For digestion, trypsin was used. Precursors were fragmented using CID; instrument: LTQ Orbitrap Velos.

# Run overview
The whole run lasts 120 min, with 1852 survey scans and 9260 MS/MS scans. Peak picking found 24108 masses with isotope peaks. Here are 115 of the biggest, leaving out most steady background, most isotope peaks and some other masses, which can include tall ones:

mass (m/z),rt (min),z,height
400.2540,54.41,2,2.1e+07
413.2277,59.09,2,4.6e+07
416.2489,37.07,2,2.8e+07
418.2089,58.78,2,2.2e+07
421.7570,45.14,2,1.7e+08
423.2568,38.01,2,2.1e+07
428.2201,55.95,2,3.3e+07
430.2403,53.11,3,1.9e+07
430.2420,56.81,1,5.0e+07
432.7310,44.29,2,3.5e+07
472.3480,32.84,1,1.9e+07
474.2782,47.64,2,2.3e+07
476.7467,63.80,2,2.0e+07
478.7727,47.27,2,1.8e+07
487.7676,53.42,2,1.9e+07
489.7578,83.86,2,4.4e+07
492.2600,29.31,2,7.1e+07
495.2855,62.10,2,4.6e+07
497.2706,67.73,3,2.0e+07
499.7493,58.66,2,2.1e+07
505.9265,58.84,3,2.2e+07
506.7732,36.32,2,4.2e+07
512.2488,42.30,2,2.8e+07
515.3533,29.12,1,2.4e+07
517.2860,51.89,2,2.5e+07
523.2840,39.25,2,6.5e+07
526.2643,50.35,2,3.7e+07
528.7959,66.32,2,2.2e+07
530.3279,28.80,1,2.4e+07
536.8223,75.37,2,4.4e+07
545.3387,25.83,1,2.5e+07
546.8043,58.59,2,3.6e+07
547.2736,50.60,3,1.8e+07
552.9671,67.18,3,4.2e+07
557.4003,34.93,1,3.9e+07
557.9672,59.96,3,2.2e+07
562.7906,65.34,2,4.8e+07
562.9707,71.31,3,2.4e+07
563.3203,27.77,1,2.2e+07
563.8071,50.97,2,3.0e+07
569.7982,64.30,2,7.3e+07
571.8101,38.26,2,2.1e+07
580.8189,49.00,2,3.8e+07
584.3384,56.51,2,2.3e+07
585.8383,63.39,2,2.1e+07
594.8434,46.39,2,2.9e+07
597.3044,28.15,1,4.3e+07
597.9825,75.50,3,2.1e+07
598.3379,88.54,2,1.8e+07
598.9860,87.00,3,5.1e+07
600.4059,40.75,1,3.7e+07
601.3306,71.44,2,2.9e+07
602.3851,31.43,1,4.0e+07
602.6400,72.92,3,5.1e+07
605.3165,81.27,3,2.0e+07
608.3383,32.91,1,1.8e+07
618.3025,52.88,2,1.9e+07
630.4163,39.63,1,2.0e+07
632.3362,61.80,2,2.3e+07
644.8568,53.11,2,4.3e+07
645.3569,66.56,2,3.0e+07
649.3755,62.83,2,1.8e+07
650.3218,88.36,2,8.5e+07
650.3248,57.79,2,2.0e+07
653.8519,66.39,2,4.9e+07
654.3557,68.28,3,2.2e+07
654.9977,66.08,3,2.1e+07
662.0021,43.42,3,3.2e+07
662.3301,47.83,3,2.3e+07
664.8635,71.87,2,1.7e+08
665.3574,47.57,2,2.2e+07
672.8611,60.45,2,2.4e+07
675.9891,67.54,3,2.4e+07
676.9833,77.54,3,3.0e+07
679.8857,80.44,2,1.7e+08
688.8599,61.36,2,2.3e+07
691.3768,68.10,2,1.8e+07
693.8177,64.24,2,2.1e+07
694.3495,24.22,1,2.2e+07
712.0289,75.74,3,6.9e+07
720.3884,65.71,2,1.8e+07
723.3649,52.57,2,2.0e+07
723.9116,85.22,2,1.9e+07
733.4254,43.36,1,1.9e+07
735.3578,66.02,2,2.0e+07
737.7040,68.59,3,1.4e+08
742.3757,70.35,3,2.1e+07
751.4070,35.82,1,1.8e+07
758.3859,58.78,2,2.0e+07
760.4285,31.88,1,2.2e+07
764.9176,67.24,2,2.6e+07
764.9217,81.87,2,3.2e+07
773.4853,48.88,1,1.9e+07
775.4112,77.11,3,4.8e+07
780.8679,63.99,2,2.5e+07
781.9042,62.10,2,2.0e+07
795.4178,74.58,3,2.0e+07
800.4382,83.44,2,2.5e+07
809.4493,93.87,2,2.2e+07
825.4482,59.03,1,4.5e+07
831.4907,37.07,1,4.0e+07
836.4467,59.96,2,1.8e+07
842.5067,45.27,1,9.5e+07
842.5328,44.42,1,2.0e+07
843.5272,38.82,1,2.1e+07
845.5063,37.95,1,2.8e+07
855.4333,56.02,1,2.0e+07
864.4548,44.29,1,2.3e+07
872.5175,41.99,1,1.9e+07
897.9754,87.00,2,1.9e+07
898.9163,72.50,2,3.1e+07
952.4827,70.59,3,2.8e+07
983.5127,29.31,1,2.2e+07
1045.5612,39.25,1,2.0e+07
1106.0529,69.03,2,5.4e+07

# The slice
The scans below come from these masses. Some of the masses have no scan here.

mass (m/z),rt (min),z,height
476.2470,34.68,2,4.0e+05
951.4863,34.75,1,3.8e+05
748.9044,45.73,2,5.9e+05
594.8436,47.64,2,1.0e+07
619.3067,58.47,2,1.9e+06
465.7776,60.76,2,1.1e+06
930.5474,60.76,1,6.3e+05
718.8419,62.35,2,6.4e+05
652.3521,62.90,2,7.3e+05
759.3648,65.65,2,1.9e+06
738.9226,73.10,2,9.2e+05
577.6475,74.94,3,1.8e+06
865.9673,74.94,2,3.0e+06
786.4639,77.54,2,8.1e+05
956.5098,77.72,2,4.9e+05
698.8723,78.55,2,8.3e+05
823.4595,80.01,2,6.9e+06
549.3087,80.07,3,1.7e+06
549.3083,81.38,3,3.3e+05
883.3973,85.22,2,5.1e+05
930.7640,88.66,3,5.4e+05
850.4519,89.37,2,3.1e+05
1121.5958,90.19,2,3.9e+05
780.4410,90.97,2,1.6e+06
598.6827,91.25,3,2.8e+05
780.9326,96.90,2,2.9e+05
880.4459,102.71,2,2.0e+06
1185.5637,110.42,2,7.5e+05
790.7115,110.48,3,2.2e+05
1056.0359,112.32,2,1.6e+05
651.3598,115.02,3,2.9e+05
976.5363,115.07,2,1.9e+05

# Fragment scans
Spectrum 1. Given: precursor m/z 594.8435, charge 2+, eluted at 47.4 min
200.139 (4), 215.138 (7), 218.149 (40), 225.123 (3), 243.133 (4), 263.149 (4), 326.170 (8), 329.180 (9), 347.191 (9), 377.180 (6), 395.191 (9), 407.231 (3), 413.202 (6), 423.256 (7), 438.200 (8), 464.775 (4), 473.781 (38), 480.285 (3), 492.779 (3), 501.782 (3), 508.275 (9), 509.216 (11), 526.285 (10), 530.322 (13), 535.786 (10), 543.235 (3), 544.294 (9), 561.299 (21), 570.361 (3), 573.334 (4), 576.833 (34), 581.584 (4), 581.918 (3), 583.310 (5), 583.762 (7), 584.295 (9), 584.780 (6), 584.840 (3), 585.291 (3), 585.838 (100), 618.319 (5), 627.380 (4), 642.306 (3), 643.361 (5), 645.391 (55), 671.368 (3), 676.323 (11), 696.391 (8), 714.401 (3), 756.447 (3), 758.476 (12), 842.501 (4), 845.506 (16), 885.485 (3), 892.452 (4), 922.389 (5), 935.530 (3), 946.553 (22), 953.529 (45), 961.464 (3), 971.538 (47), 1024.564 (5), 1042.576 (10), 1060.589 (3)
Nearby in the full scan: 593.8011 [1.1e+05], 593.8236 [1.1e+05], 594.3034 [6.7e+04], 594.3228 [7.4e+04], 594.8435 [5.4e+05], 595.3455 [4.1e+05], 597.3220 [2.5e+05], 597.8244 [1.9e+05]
Call: EITSLGLKEAK (70%); alternatively ELTSLGLKEAK (30%)
Matched peaks under the best match:
m/z 200.139: y2-H2O
m/z 215.138: a2
m/z 218.149: y2
m/z 225.123: b2-H2O
m/z 243.133: b2
m/z 326.170: b3-H2O
m/z 329.180: y3-H2O
m/z 347.191: y3
m/z 413.202: b4-H2O
m/z 423.256: y8++
m/z 464.775: y9-H2O++
m/z 473.781: y9++
m/z 526.285: b5-H2O
m/z 530.322: y10++
m/z 544.294: b5
m/z 570.361: y5-H2O
m/z 583.310: b6-H2O
m/z 585.838: p-H2O++
m/z 627.380: y6-H2O
m/z 645.391: y6
m/z 696.391: b7-H2O
m/z 714.401: b7
m/z 758.476: y7
m/z 842.501: b8
m/z 845.506: y8
m/z 946.553: y9
m/z 953.529: b9-H2O
m/z 971.538: b9
m/z 1024.564: b10-H2O
m/z 1042.576: b10

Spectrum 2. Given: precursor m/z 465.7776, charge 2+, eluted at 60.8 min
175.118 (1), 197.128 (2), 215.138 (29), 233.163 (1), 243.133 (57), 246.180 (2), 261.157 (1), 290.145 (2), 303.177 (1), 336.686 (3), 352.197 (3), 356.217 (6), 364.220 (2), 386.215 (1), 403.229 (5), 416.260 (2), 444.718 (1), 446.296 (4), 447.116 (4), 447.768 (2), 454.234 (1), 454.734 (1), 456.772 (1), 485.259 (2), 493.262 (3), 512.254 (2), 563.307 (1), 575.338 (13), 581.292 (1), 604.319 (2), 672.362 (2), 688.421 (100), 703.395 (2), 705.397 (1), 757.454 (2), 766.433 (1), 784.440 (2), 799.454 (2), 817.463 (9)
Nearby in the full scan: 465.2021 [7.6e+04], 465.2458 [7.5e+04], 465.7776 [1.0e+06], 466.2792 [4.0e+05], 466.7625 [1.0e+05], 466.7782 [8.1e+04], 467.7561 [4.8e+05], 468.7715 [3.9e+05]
Call: IEIESIVK (99%)
Matched peaks:
m/z 215.138: a2
m/z 243.133: b2
m/z 246.180: y2
m/z 356.217: b3
m/z 446.296: y4
m/z 456.772: p-H2O++
m/z 485.259: b4
m/z 575.338: y5
m/z 688.421: y6
m/z 766.433: b7-H2O
m/z 784.440: b7
m/z 799.454: y7-H2O
m/z 817.463: y7

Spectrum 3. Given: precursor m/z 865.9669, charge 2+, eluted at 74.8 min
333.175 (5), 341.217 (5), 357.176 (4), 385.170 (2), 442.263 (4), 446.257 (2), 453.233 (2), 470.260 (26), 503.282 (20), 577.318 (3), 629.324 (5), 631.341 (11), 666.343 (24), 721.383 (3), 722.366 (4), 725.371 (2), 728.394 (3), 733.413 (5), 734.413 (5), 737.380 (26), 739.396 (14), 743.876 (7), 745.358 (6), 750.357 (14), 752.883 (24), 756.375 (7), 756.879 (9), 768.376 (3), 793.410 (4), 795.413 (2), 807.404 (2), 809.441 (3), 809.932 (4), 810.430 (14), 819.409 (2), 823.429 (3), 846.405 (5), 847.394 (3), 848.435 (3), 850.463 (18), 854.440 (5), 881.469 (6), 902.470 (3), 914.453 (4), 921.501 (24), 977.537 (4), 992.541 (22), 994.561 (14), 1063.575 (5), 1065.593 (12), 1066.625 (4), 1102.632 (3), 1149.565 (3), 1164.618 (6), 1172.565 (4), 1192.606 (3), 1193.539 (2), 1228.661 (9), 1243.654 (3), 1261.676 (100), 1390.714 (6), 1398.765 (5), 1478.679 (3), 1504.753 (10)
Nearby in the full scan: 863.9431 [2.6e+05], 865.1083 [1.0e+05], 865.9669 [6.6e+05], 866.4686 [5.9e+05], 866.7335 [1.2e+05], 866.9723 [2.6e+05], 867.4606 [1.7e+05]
Call: IINEPTAAALAYGLGEK (99%)
Matched peaks:
m/z 333.175: y3
m/z 341.217: b3
m/z 357.176: int INE
m/z 442.263: a4
m/z 446.257: y4
m/z 453.233: b4-NH3
m/z 470.260: b4
m/z 503.282: y5
m/z 631.341: y13++
m/z 666.343: y6
m/z 721.383: b7-H2O
m/z 722.366: b7-NH3
m/z 737.380: y7
m/z 739.396: b7
m/z 743.876: y15-H2O++
m/z 752.883: y15++
m/z 793.410: b8-NH3
m/z 810.430: b8
m/z 850.463: y8
m/z 881.469: b9
m/z 921.501: y9
m/z 977.537: b10-NH3
m/z 992.541: y10
m/z 994.561: b10
m/z 1063.575: y11
m/z 1065.593: b11
m/z 1164.618: y12
m/z 1228.661: b12
m/z 1243.654: y13-H2O
m/z 1261.676: y13
m/z 1390.714: y14
m/z 1398.765: b14
m/z 1504.753: y15

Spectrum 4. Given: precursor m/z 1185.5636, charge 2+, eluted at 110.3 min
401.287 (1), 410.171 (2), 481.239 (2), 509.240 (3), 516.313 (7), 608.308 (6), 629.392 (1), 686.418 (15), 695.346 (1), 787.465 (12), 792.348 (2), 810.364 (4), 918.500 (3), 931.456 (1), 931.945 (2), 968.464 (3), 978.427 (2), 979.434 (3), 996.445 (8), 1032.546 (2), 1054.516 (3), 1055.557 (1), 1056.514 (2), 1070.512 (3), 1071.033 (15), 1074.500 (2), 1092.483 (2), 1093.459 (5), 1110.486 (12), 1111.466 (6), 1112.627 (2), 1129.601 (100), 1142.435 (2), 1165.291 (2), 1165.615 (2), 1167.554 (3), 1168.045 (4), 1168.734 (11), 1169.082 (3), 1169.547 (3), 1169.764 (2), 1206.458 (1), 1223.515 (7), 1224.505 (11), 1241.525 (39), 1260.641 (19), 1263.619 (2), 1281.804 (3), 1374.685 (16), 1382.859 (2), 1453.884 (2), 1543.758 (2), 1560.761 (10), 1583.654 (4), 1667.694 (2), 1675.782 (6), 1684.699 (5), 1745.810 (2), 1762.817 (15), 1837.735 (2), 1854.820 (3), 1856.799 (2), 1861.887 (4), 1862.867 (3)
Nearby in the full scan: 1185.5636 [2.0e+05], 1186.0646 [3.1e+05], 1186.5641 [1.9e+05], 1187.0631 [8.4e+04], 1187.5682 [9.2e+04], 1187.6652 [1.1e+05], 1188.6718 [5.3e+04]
Call: FDFVVSDWNMPNMTGIDLLR (99%)
Matched peaks:
m/z 401.287: y3
m/z 410.171: b3
m/z 509.240: b4
m/z 516.313: y4
m/z 608.308: b5
m/z 629.392: y5
m/z 686.418: y6
m/z 695.346: b6
m/z 787.465: y7
m/z 792.348: b7-H2O
m/z 810.364: b7
m/z 918.500: y8
m/z 931.456: y16++
m/z 978.427: b8-H2O
m/z 996.445: b8
m/z 1032.546: y9
m/z 1054.516: y18++
m/z 1092.483: b9-H2O
m/z 1093.459: b9-NH3
m/z 1110.486: b9
m/z 1129.601: y10
m/z 1223.515: b10-H2O
m/z 1224.505: b10-NH3
m/z 1241.525: b10
m/z 1260.641: y11
m/z 1374.685: y12
m/z 1560.761: y13
m/z 1583.654: b13
m/z 1667.694: b14-NH3
m/z 1675.782: y14
m/z 1684.699: b14
m/z 1745.810: y15-NH3
m/z 1762.817: y15
m/z 1854.820: b16
m/z 1861.887: y16

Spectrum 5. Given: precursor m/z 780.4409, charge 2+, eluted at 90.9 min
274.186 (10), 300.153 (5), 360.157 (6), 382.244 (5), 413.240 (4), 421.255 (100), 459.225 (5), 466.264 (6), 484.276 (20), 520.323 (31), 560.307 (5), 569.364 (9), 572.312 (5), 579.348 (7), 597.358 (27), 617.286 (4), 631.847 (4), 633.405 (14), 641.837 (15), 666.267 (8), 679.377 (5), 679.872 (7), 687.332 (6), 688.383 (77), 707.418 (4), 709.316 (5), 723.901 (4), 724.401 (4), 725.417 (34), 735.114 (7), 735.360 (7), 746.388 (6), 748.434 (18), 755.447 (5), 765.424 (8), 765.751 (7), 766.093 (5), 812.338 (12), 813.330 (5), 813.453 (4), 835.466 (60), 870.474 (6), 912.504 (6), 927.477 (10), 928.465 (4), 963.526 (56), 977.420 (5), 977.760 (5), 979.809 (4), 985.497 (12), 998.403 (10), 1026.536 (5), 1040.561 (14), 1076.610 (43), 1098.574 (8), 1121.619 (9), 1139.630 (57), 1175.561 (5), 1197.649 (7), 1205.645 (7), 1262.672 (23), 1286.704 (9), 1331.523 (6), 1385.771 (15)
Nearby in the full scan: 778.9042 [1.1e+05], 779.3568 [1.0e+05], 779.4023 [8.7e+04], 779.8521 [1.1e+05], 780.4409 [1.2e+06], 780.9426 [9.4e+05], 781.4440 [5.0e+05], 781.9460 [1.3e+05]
Call: LALGELQSDLVFVR (99%)
Matched peaks:
m/z 274.186: y2
m/z 300.153: int LGE
m/z 413.240: int LGEL
m/z 421.255: y3
m/z 466.264: b5-H2O
m/z 484.276: b5
m/z 520.323: y4
m/z 569.364: a6
m/z 579.348: b6-H2O
m/z 597.358: b6
m/z 633.405: y5
m/z 679.377: y12-H2O++
m/z 679.872: y12-NH3++
m/z 688.383: y12++
m/z 723.901: y13++
m/z 724.401: y13++ isotope
m/z 725.417: b7
m/z 748.434: y6
m/z 835.466: y7
m/z 927.477: b9
m/z 963.526: y8
m/z 1040.561: b10
m/z 1076.610: y9
m/z 1121.619: b11-H2O
m/z 1139.630: b11
m/z 1205.645: y10
m/z 1262.672: y11
m/z 1286.704: b12
m/z 1385.771: b13

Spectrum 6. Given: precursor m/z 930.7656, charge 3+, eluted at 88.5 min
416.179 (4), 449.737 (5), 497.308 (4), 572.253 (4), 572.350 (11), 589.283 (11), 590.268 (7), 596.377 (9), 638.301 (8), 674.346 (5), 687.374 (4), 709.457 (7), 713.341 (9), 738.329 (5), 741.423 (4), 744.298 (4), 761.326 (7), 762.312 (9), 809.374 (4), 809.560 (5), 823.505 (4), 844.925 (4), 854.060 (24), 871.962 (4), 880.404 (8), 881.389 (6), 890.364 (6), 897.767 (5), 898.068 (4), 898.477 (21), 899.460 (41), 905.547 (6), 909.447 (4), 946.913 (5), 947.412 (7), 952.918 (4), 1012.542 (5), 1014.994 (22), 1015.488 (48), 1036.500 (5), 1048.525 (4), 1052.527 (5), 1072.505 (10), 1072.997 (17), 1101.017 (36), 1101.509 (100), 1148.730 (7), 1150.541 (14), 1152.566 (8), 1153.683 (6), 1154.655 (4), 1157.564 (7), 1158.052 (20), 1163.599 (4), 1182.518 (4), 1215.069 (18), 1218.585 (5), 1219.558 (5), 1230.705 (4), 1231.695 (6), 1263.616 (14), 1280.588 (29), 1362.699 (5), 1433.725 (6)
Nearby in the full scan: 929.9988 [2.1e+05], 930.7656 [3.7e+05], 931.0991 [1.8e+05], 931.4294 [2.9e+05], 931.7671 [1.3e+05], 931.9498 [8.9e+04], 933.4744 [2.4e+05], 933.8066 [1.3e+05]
Call: VMMNLGDPDQ(+0.98)AFSHSFIPN(+0.98)DGVGLAR (90%)
Matched peaks:
m/z 572.253: b5-NH3
m/z 572.350: y6
m/z 589.283: b5
m/z 687.374: y7
m/z 744.298: b7-NH3
m/z 761.326: b7
m/z 844.925: y16++
m/z 854.060: y24+++
m/z 899.460: y9
m/z 909.447: y17++
m/z 1012.542: y10
m/z 1015.488: y19++
m/z 1072.997: y20++
m/z 1101.509: y21++
m/z 1158.052: y22++
m/z 1215.069: y23++
m/z 1280.588: y24++

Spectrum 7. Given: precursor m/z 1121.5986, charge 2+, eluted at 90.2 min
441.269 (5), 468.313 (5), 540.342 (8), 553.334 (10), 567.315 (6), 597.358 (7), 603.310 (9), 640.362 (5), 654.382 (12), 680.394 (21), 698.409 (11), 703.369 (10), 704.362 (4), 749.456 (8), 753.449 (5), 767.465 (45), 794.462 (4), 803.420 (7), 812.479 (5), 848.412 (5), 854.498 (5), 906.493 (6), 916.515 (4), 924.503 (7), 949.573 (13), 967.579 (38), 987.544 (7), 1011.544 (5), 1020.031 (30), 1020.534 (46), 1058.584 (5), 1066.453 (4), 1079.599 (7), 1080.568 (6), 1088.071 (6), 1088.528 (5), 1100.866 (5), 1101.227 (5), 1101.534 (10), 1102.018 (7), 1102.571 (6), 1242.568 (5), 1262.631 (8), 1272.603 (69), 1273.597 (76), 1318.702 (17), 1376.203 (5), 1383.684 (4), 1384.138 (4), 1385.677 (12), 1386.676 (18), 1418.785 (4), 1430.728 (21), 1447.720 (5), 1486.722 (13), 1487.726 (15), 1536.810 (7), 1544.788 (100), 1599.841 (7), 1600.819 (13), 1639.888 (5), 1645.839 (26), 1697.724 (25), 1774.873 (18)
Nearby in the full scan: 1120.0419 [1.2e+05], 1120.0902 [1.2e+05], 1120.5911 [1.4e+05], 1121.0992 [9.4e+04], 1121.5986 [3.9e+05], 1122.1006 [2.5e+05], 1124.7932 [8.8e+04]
Call: IGALIETPEPYAALTVEEAVR (99%)
Matched peaks:
m/z 468.313: b5
m/z 597.358: b6
m/z 603.310: y5
m/z 680.394: b7-H2O
m/z 698.409: b7
m/z 803.420: y7
m/z 906.493: b9-H2O
m/z 916.515: y8
m/z 924.503: b9
m/z 987.544: y9
m/z 1058.584: y10
m/z 1318.702: y12
m/z 1430.728: y13-NH3
m/z 1447.720: y13
m/z 1544.788: y14
m/z 1639.888: b16
m/z 1645.839: y15
m/z 1774.873: y16

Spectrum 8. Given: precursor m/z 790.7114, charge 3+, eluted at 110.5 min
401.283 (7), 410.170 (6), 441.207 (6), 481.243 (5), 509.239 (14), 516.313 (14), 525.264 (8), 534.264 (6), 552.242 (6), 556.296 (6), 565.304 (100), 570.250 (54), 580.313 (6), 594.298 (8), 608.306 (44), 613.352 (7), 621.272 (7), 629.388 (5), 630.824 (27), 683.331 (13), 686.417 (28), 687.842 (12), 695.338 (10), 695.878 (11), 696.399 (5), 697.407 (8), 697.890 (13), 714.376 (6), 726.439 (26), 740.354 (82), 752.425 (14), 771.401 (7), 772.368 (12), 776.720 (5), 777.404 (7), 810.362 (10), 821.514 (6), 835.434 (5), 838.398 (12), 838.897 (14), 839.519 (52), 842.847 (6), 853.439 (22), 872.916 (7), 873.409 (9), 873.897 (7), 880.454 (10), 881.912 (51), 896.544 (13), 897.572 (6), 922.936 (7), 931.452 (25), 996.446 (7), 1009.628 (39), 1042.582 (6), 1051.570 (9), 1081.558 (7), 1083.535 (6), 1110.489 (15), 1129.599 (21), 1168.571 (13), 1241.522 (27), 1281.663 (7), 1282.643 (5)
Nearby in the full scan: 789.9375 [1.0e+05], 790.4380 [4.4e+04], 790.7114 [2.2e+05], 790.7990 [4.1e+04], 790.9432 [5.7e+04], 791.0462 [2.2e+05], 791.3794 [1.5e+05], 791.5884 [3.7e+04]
The same neutral mass as scan 4, in a different charge state and at about the same time. Recurring here: that scan's b8, b9, b10, y3, y4, y6, y10 and y16++.
Call: FDFVVSDWNMPNMTGIDLLR (99%)
Matched peaks:
m/z 401.283: y3
m/z 410.170: b3
m/z 481.243: a4
m/z 509.239: b4
m/z 516.313: y4
m/z 556.296: y10-H2O++
m/z 565.304: y10++
m/z 580.313: a5
m/z 608.306: b5
m/z 630.824: y11++
m/z 686.417: y6
m/z 687.842: y12++
m/z 695.338: b6
m/z 772.368: y13-NH3++
m/z 810.362: b7
m/z 838.398: y14++
m/z 838.897: y14++ isotope
m/z 872.916: y15-H2O++
m/z 873.409: y15-NH3++
m/z 881.912: y15++
m/z 922.936: y16-NH3++
m/z 931.452: y16++
m/z 996.446: b8
m/z 1110.489: b9
m/z 1129.599: y10
m/z 1241.522: b10

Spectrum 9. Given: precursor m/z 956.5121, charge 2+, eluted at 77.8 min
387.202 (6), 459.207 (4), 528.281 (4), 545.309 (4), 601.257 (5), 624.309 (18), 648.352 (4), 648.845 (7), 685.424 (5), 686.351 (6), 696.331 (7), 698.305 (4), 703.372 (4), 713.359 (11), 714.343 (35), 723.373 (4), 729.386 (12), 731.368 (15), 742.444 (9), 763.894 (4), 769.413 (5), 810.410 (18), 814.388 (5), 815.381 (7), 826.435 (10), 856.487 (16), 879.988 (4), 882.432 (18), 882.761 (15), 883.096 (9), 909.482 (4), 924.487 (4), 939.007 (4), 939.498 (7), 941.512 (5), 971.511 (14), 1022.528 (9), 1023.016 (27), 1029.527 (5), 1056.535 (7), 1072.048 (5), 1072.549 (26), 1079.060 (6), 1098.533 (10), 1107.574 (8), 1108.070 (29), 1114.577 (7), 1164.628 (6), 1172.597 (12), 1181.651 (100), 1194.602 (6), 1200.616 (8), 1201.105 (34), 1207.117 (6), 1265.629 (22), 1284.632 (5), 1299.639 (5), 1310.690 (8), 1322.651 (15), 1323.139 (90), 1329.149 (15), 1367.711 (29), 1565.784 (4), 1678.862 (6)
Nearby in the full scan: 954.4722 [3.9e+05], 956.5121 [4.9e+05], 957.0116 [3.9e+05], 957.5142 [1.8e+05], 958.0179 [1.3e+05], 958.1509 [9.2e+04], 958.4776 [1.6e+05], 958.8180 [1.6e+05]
Call: IFNGLGEPIDNGPQLLSK (99%)
Matched peaks:
m/z 528.281: b5-NH3
m/z 545.309: b5
m/z 685.424: y6
m/z 703.372: a7
m/z 713.359: b7-H2O
m/z 714.343: b7-NH3
m/z 731.368: b7
m/z 742.444: y7
m/z 769.413: y15++
m/z 810.410: b8-H2O
m/z 826.435: y16++
m/z 856.487: y8
m/z 924.487: b9-NH3
m/z 941.512: b9
m/z 971.511: y9
m/z 1056.535: b10
m/z 1164.628: y11-NH3
m/z 1181.651: y11
m/z 1310.690: y12
m/z 1367.711: y13
m/z 1565.784: b15
m/z 1678.862: b16

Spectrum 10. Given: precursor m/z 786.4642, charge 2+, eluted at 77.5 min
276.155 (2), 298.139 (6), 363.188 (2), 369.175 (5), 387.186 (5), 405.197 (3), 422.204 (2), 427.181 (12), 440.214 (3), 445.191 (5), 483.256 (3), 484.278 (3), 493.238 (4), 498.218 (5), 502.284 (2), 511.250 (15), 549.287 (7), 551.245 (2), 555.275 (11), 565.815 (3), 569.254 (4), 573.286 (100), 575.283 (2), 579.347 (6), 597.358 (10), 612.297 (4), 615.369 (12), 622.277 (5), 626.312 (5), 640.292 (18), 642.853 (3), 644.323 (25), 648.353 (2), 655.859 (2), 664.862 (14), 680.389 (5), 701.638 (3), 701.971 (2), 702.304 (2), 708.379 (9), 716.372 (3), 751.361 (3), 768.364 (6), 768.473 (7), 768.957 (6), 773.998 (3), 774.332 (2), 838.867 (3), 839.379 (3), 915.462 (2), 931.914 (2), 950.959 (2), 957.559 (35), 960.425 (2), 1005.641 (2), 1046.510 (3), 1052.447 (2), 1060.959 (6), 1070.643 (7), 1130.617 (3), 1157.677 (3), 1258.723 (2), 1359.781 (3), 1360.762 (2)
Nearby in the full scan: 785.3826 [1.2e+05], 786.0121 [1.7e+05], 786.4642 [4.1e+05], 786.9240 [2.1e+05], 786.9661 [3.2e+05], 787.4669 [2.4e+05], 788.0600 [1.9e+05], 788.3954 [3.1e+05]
Call: VITTSLPVLVSVSEK (99%)
Matched peaks:
m/z 276.155: y2
m/z 363.188: y3
m/z 484.278: b5-H2O
m/z 502.284: b5
m/z 549.287: y5
m/z 579.347: y11++
m/z 597.358: b6-H2O
m/z 615.369: b6
m/z 648.353: y6
m/z 680.389: y13++
m/z 957.559: y9
m/z 1005.641: b10-H2O
m/z 1070.643: y10
m/z 1157.677: y11
m/z 1258.723: y12
m/z 1359.781: y13

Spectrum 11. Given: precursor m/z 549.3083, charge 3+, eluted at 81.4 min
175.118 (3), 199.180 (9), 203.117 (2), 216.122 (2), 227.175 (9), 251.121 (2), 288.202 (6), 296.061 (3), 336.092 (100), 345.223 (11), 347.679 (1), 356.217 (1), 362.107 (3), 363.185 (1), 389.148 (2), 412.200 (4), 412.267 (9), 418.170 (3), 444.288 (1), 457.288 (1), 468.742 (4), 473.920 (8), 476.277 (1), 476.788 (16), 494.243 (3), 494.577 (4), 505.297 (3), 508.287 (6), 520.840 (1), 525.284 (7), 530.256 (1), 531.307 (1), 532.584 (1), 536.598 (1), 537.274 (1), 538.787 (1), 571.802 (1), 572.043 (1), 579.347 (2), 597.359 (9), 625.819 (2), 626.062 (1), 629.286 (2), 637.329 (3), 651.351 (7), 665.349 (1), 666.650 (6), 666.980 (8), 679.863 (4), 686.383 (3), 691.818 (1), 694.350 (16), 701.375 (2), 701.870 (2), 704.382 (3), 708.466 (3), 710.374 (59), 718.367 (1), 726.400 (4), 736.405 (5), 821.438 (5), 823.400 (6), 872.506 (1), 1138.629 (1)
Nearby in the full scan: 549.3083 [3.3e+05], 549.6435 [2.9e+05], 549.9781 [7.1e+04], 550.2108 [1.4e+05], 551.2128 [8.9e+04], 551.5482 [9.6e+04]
Call: IIPSSVLLEGEYGIR (99%)
Matched peaks:
m/z 175.118: y1
m/z 199.180: a2
m/z 227.175: b2
m/z 288.202: y2
m/z 345.223: y3
m/z 347.679: y6++
m/z 356.217: int LLE
m/z 412.200: y7++
m/z 468.742: y8++
m/z 473.920: y13+++
m/z 508.287: y4
m/z 525.284: y9++
m/z 579.347: b6-H2O
m/z 597.359: b6
m/z 637.329: y5
m/z 694.350: y6
m/z 701.375: y13-H2O++
m/z 710.374: y13++
m/z 823.400: y7
m/z 1138.629: b11

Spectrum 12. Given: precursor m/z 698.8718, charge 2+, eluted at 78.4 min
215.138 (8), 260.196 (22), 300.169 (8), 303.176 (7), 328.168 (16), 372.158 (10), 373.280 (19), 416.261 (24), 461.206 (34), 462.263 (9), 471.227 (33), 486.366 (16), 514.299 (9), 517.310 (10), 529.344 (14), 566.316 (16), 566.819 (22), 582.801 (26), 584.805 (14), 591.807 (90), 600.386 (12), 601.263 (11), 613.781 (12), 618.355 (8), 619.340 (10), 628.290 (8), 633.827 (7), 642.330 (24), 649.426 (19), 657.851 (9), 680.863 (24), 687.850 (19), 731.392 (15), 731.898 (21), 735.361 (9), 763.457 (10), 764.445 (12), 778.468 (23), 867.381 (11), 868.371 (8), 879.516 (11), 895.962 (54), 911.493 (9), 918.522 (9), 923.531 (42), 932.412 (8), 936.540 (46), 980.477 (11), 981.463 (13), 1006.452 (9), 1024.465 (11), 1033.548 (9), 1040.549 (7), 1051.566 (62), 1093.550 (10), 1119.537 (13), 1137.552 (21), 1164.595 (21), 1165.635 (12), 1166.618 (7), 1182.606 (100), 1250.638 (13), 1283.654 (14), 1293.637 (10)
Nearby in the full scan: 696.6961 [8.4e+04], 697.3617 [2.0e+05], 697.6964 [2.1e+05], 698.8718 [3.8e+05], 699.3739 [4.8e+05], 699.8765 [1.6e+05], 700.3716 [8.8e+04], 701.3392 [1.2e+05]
Call: ITMDGTEYLILK (99%)
Matched peaks:
m/z 215.138: b2
m/z 260.196: y2
m/z 328.168: b3-H2O
m/z 373.280: y3
m/z 461.206: b4
m/z 486.366: y4
m/z 582.801: y10-H2O++
m/z 591.807: y10++
m/z 601.263: b6-H2O
m/z 642.330: y11++
m/z 649.426: y5
m/z 778.468: y6
m/z 879.516: y7
m/z 918.522: y8-H2O
m/z 936.540: y8
m/z 1006.452: b9-H2O
m/z 1024.465: b9
m/z 1033.548: y9-H2O
m/z 1051.566: y9
m/z 1119.537: b10-H2O
m/z 1137.552: b10
m/z 1164.595: y10-H2O
m/z 1182.606: y10
m/z 1250.638: b11
m/z 1283.654: y11

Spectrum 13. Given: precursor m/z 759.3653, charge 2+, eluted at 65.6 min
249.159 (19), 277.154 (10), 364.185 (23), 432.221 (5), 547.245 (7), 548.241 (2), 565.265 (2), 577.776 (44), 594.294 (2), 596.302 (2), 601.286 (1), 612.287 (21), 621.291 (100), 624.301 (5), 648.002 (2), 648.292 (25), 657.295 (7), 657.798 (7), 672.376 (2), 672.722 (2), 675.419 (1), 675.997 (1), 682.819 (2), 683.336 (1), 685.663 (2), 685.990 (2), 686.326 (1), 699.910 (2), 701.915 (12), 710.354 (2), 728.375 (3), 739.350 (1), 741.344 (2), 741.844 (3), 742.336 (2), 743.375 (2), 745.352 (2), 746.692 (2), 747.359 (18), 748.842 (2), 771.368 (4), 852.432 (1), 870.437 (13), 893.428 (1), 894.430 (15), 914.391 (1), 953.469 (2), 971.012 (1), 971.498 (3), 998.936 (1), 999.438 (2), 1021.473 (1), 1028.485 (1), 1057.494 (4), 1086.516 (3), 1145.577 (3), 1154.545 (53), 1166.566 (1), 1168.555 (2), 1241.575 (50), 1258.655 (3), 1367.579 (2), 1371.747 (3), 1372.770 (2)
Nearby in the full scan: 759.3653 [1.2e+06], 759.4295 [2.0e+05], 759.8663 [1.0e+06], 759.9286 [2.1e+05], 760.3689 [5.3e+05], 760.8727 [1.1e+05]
Call: unassigned

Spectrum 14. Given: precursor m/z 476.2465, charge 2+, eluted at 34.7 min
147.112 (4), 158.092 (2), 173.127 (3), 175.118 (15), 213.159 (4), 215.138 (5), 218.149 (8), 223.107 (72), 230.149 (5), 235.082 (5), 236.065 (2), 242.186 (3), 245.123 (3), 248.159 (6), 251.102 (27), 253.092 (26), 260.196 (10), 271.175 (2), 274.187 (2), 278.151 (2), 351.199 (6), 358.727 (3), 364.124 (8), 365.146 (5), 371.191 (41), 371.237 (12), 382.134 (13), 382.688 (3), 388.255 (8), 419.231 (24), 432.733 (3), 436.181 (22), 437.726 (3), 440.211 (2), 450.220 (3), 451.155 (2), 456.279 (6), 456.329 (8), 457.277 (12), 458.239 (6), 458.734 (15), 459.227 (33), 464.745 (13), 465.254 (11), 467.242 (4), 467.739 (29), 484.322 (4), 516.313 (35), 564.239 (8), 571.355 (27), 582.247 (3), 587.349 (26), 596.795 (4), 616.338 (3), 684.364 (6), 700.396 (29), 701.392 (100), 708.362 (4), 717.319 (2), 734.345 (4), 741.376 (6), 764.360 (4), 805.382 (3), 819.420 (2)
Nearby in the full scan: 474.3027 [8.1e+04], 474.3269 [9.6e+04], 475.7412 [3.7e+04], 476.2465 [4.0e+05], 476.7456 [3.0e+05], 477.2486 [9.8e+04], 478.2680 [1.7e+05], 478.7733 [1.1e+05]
Call: SYNAGAGLAK (99%)
Matched peaks:
m/z 147.112: y1
m/z 218.149: y2
m/z 223.107: a2
m/z 230.149: y5++
m/z 251.102: b2
m/z 351.199: y8++
m/z 365.146: b3
m/z 388.255: y4
m/z 432.733: y9++
m/z 436.181: b4
m/z 467.242: p-H2O++
m/z 516.313: y6
m/z 564.239: b6
m/z 587.349: y7
m/z 684.364: y8-NH3
m/z 701.392: y8
m/z 717.319: b8-NH3
m/z 734.345: b8
m/z 805.382: b9

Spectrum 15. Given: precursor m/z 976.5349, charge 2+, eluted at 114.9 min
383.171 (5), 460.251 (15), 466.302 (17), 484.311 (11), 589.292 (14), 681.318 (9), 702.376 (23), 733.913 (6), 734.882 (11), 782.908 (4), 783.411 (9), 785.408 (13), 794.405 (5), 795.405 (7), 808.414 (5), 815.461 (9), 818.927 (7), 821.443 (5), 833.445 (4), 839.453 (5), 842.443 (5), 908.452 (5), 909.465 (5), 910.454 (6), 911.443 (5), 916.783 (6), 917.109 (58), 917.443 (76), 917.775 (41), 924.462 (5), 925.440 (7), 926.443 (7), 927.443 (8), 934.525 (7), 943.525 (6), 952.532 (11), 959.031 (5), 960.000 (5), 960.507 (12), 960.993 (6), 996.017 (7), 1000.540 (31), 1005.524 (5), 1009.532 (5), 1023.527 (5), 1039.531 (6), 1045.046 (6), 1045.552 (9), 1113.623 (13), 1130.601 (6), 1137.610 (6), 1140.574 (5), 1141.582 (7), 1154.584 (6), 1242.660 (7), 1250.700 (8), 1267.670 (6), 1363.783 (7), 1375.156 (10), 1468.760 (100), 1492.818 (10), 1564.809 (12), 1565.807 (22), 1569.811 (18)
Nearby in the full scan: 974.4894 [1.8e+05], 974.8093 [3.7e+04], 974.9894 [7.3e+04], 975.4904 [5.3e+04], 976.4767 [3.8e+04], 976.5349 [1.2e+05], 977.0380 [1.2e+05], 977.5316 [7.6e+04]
Call: VGLLTPEELGQILQ(+0.98)GLDR (99%)
Matched peaks:
m/z 460.251: y4
m/z 466.302: b5-H2O
m/z 484.311: b5
m/z 589.292: y5
m/z 702.376: y6
m/z 734.882: y13++
m/z 785.408: y14++
m/z 815.461: y7
m/z 821.443: b8-H2O
m/z 833.445: y15-NH3++
m/z 839.453: b8
m/z 934.525: b9-H2O
m/z 943.525: y8
m/z 952.532: b9
m/z 1000.540: y9
m/z 1113.623: y10
m/z 1137.610: b11
m/z 1242.660: y11
m/z 1250.700: b12
m/z 1363.783: b13
m/z 1468.760: y13
m/z 1492.818: b14
m/z 1569.811: y14

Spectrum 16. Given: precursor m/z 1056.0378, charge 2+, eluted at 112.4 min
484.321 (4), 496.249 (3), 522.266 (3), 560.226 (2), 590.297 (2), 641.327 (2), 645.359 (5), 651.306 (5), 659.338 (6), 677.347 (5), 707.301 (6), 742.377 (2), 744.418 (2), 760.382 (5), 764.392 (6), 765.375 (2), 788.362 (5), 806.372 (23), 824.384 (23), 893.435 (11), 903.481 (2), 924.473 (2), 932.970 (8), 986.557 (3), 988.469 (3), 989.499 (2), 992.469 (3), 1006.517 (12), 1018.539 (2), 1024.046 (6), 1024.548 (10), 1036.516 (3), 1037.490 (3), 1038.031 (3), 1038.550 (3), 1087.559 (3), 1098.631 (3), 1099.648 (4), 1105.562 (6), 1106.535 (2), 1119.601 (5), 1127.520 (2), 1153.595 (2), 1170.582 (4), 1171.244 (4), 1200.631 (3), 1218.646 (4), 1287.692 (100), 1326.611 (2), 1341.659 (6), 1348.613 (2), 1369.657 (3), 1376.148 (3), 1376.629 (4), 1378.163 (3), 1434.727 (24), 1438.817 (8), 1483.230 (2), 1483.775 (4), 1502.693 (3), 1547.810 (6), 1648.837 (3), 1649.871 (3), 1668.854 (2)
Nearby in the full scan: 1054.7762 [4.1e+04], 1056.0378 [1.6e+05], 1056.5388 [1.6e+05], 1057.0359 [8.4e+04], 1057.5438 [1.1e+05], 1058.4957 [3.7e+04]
Call: FVSETLM(+15.99)PALLELEEAFR (99%)
Matched peaks:
m/z 522.266: y4
m/z 651.306: y5
m/z 659.338: b6-H2O
m/z 677.347: b6
m/z 760.382: b7-CH4SO
m/z 764.392: y6
m/z 806.372: b7-H2O
m/z 824.384: b7
m/z 893.435: y7
m/z 932.970: y16++
m/z 989.499: y8-NH3
m/z 992.469: b9
m/z 1006.517: y8
m/z 1105.562: b10
m/z 1119.601: y9
m/z 1200.631: b11-H2O
m/z 1218.646: b11
m/z 1287.692: y11
m/z 1434.727: y12
m/z 1547.810: y13

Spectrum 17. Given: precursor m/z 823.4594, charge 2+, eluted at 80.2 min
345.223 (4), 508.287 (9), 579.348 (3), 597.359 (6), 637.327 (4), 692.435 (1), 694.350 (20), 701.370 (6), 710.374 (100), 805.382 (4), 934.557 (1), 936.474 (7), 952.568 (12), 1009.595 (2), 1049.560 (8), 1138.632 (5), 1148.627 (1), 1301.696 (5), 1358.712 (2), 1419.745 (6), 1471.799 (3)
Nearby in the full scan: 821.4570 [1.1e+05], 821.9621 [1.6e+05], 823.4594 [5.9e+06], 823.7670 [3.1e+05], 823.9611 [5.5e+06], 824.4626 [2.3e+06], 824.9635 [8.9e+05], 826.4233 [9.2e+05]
The same neutral mass as scan 11, at another charge. Shared peaks include that scan's b6, b11, y3, y4, y5, y6 and y13++.
Call: IIPSSVLLEGEYGIR (99%)
Matched peaks:
m/z 345.223: y3
m/z 508.287: y4
m/z 579.348: b6-H2O
m/z 597.359: b6
m/z 637.327: y5
m/z 692.435: b7-H2O
m/z 694.350: y6
m/z 701.370: y13-H2O++
m/z 710.374: y13++
m/z 805.382: y7-H2O
m/z 934.557: b9-H2O
m/z 936.474: y8
m/z 952.568: b9
m/z 1009.595: b10
m/z 1049.560: y9
m/z 1138.632: b11
m/z 1148.627: y10
m/z 1301.696: b12
m/z 1358.712: b13
m/z 1419.745: y13
m/z 1471.799: b14

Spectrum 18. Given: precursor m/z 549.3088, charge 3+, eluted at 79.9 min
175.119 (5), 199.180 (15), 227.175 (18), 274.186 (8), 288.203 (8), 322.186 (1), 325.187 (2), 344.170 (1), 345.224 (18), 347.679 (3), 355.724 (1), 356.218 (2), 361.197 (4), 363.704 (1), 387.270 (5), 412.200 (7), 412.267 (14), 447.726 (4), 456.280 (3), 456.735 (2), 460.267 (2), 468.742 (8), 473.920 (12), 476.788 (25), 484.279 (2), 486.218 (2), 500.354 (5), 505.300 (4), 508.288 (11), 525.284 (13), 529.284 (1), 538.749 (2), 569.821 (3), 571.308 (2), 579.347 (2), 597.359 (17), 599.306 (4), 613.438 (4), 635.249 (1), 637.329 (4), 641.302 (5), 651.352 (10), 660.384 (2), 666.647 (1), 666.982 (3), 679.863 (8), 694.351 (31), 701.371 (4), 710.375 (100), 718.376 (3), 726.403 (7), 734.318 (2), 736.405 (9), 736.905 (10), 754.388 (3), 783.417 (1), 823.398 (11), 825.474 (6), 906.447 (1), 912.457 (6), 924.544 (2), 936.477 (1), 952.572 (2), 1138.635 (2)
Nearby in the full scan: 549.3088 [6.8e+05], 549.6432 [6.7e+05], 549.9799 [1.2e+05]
The same neutral mass as scan 17, at another charge and at about the same time. Recurring here: that scan's b9, b11, y3, y4, y5, y6, y8 and y13++.
Call: IIPSSVLLEGEYGIR (99%)
Matched peaks:
m/z 175.119: y1
m/z 199.180: a2
m/z 227.175: b2
m/z 288.203: y2
m/z 345.224: y3
m/z 347.679: y6++
m/z 356.218: int LLE
m/z 412.200: y7++
m/z 468.742: y8++
m/z 473.920: y13+++
m/z 484.279: int PSSVL
m/z 508.288: y4
m/z 525.284: y9++
m/z 579.347: b6-H2O
m/z 597.359: b6
m/z 637.329: y5
m/z 694.351: y6
m/z 701.371: y13-H2O++
m/z 710.375: y13++
m/z 823.398: y7
m/z 936.477: y8
m/z 952.572: b9
m/z 1138.635: b11

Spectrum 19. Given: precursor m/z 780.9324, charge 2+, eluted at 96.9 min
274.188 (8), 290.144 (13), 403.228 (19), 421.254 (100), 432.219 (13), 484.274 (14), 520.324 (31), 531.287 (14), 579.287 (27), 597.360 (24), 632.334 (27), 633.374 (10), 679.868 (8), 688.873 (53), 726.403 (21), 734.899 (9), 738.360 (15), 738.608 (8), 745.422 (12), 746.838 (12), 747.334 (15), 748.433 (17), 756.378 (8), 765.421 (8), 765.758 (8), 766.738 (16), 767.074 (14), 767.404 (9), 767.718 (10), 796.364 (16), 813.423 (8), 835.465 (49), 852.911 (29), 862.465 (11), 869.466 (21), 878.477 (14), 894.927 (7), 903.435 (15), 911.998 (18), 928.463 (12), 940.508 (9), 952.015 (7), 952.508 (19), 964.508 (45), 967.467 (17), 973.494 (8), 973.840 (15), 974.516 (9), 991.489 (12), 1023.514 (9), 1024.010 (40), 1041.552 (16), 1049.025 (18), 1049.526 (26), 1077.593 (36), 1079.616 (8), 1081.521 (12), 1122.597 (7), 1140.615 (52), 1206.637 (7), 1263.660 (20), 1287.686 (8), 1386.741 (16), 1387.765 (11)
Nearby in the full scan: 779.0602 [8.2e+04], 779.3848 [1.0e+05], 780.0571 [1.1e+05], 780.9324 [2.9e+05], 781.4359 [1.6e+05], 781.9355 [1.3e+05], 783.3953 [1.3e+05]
Compared with scan 5, this peptide measures about 0.98 Da heavier. Recurring here: that scan's b5, b6, y2, y3, y4, y6 and y7. Moved by the same mass: that scan's b7 to 726.403, b9 to 928.463, b10 to 1041.552, b11 to 1140.615, b12 to 1287.686.
Call: LALGELQ(+0.98)SDLVFVR (99%)
Matched peaks:
m/z 274.188: y2
m/z 421.254: y3
m/z 484.274: b5
m/z 520.324: y4
m/z 597.360: b6
m/z 632.334: y11++
m/z 679.868: y12-H2O++
m/z 688.873: y12++
m/z 726.403: b7
m/z 748.433: y6
m/z 813.423: b8
m/z 835.465: y7
m/z 928.463: b9
m/z 964.508: y8
m/z 1041.552: b10
m/z 1077.593: y9
m/z 1122.597: b11-H2O
m/z 1140.615: b11
m/z 1206.637: y10
m/z 1263.660: y11
m/z 1287.686: b12
m/z 1386.741: b13

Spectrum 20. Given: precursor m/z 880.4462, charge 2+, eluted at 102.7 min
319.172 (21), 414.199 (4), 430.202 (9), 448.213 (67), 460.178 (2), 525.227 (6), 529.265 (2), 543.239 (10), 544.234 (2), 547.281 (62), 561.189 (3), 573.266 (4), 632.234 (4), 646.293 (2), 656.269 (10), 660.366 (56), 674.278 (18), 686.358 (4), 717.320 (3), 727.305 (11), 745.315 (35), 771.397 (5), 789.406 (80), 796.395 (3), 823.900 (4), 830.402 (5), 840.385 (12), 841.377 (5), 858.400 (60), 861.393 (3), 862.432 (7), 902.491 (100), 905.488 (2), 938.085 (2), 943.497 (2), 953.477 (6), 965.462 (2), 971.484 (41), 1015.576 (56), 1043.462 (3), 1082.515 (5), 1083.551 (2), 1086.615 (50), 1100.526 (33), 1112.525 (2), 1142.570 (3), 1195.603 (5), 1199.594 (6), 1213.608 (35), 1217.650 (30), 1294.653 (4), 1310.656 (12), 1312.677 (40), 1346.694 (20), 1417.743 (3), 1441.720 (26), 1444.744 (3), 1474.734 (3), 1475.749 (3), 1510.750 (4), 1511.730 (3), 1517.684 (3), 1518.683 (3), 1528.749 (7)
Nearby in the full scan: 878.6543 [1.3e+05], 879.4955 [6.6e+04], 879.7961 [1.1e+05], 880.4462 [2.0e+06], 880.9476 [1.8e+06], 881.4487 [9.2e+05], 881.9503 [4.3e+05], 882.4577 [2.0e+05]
Call: IGDGAEMAILELVESGR (99%)
Matched peaks:
m/z 319.172: y3
m/z 414.199: b5
m/z 430.202: y4-H2O
m/z 448.213: y4
m/z 525.227: b6-H2O
m/z 543.239: b6
m/z 547.281: y5
m/z 656.269: b7-H2O
m/z 660.366: y6
m/z 674.278: b7
m/z 717.320: a8
m/z 727.305: b8-H2O
m/z 745.315: b8
m/z 771.397: y7-H2O
m/z 789.406: y7
m/z 823.900: y16++
m/z 830.402: a9
m/z 840.385: b9-H2O
m/z 858.400: b9
m/z 902.491: y8
m/z 953.477: b10-H2O
m/z 971.484: b10
m/z 1015.576: y9
m/z 1082.515: b11-H2O
m/z 1086.615: y10
m/z 1100.526: b11
m/z 1195.603: b12-H2O
m/z 1213.608: b12
m/z 1217.650: y11
m/z 1312.677: b13
m/z 1346.694: y12
m/z 1417.743: y13
m/z 1441.720: b14
m/z 1510.750: b15-H2O
m/z 1528.749: b15

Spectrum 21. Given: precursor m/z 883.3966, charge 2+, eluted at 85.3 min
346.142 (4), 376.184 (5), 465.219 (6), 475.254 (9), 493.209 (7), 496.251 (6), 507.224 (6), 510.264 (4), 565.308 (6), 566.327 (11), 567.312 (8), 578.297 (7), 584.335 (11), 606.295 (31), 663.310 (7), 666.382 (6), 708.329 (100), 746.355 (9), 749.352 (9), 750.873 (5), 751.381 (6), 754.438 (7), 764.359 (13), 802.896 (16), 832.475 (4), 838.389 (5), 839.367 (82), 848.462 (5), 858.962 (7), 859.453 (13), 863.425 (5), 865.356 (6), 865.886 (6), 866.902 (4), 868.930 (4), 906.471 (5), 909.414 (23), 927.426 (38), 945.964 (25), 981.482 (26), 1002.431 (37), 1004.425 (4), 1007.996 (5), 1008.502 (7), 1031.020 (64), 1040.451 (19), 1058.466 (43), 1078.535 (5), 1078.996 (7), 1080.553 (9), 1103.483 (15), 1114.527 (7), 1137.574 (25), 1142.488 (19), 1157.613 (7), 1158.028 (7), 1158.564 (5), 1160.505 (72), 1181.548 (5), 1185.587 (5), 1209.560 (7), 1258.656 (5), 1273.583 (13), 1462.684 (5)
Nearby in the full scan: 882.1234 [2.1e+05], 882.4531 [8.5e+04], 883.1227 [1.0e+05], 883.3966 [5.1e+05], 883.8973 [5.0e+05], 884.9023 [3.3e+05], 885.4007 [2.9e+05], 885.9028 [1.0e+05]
Call: VMDFIGTYMPDYASR (99%)
Matched peaks:
m/z 346.142: b3
m/z 376.184: int DFI
m/z 493.209: b4
m/z 496.251: y4
m/z 507.224: int MDFI
m/z 578.297: a5
m/z 606.295: b5
m/z 663.310: b6
m/z 708.329: y6
m/z 746.355: b7-H2O
m/z 764.359: b7
m/z 839.367: y7
m/z 909.414: b8-H2O
m/z 927.426: b8
m/z 1002.431: y8
m/z 1040.451: b9-H2O
m/z 1058.466: b9
m/z 1103.483: y9
m/z 1142.488: y10-H2O
m/z 1160.505: y10
m/z 1273.583: y11

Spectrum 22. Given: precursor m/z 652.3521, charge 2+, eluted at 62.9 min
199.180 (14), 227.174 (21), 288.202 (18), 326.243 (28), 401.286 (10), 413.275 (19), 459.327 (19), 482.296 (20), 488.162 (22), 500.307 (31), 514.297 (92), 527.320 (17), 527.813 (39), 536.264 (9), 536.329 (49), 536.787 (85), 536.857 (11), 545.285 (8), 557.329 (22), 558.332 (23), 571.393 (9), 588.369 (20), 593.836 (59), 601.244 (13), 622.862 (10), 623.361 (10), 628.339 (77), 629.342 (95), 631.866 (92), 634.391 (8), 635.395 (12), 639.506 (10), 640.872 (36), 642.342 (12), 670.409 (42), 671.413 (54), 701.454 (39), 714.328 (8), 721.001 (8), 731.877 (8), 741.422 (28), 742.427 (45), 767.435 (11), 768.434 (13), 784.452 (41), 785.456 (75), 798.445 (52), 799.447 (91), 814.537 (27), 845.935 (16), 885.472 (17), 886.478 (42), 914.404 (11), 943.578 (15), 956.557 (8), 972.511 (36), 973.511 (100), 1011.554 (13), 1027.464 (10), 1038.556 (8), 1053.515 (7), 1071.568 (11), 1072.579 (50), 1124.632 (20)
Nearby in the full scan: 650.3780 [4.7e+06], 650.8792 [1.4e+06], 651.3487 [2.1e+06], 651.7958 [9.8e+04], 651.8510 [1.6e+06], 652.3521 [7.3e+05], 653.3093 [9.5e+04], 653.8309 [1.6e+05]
Call: DDQEILEALKK at M+2 (99%)
Matched peaks:
m/z 459.327: y4
m/z 488.162: b4
m/z 527.320: y9-H2O++
m/z 527.813: y9-NH3++
m/z 588.369: y5
m/z 593.836: y10++
m/z 601.244: b5
m/z 642.342: p-H2O++
m/z 701.454: y6
m/z 714.328: b6
m/z 814.537: y7
m/z 914.404: b8
m/z 943.578: y8

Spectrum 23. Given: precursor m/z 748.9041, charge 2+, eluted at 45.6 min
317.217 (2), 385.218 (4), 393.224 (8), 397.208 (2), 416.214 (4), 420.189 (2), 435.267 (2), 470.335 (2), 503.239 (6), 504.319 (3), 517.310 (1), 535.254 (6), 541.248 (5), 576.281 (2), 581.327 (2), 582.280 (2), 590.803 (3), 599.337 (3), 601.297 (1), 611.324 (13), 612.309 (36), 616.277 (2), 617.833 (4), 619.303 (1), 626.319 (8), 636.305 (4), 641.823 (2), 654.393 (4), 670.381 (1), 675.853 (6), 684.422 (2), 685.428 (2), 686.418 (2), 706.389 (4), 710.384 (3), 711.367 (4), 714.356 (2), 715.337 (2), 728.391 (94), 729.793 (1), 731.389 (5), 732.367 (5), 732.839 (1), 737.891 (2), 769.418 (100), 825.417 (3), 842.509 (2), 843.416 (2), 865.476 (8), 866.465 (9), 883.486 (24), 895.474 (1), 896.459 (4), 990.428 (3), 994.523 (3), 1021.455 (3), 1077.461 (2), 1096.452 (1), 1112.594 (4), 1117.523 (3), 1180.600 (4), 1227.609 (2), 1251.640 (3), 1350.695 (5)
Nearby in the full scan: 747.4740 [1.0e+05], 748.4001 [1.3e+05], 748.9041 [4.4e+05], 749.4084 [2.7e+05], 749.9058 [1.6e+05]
Call: IRDGVLDPQGEAVK (99%)
Matched peaks:
m/z 317.217: y3
m/z 385.218: b3
m/z 582.280: b11-NH3++
m/z 590.803: b11++
m/z 626.319: b12++
m/z 654.393: b6
m/z 675.853: b13++
m/z 710.384: y7-H2O
m/z 711.367: y7-NH3
m/z 728.391: y7
m/z 769.418: b7
m/z 825.417: y8-H2O
m/z 843.416: y8
m/z 866.465: b8
m/z 994.523: b9
m/z 1112.594: y11
m/z 1180.600: b11
m/z 1227.609: y12
m/z 1251.640: b12
m/z 1350.695: b13

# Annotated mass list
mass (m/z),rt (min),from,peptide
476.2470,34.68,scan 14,SYNAGAGLAK
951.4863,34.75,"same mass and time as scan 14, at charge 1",SYNAGAGLAK
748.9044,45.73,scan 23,IRDGVLDPQGEAVK
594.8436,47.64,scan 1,EITSLGLKEAK (I or L uncertain)
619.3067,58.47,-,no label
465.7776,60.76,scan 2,IEIESIVK
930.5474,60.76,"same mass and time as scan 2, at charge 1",IEIESIVK
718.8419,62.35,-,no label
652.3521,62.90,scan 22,DDQEILEALKK at M+2
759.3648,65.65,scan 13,no label
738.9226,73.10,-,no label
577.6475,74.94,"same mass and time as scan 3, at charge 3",IINEPTAAALAYGLGEK
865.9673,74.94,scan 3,IINEPTAAALAYGLGEK
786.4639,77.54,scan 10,VITTSLPVLVSVSEK
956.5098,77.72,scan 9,IFNGLGEPIDNGPQLLSK
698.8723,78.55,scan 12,ITMDGTEYLILK
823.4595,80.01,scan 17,IIPSSVLLEGEYGIR
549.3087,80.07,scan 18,IIPSSVLLEGEYGIR
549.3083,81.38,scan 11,IIPSSVLLEGEYGIR
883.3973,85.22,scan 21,VMDFIGTYMPDYASR
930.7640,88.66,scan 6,VMMNLGDPDQ(+0.98)AFSHSFIPN(+0.98)DGVGLAR
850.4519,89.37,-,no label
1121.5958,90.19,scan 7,IGALIETPEPYAALTVEEAVR
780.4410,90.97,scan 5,LALGELQSDLVFVR
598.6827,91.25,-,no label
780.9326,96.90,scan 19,LALGELQ(+0.98)SDLVFVR
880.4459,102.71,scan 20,IGDGAEMAILELVESGR
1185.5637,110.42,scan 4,FDFVVSDWNMPNMTGIDLLR
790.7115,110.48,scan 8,FDFVVSDWNMPNMTGIDLLR
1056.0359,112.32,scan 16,FVSETLM(+15.99)PALLELEEAFR
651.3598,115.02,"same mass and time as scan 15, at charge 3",VGLLTPEELGQILQ(+0.98)GLDR
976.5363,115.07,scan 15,VGLLTPEELGQILQ(+0.98)GLDR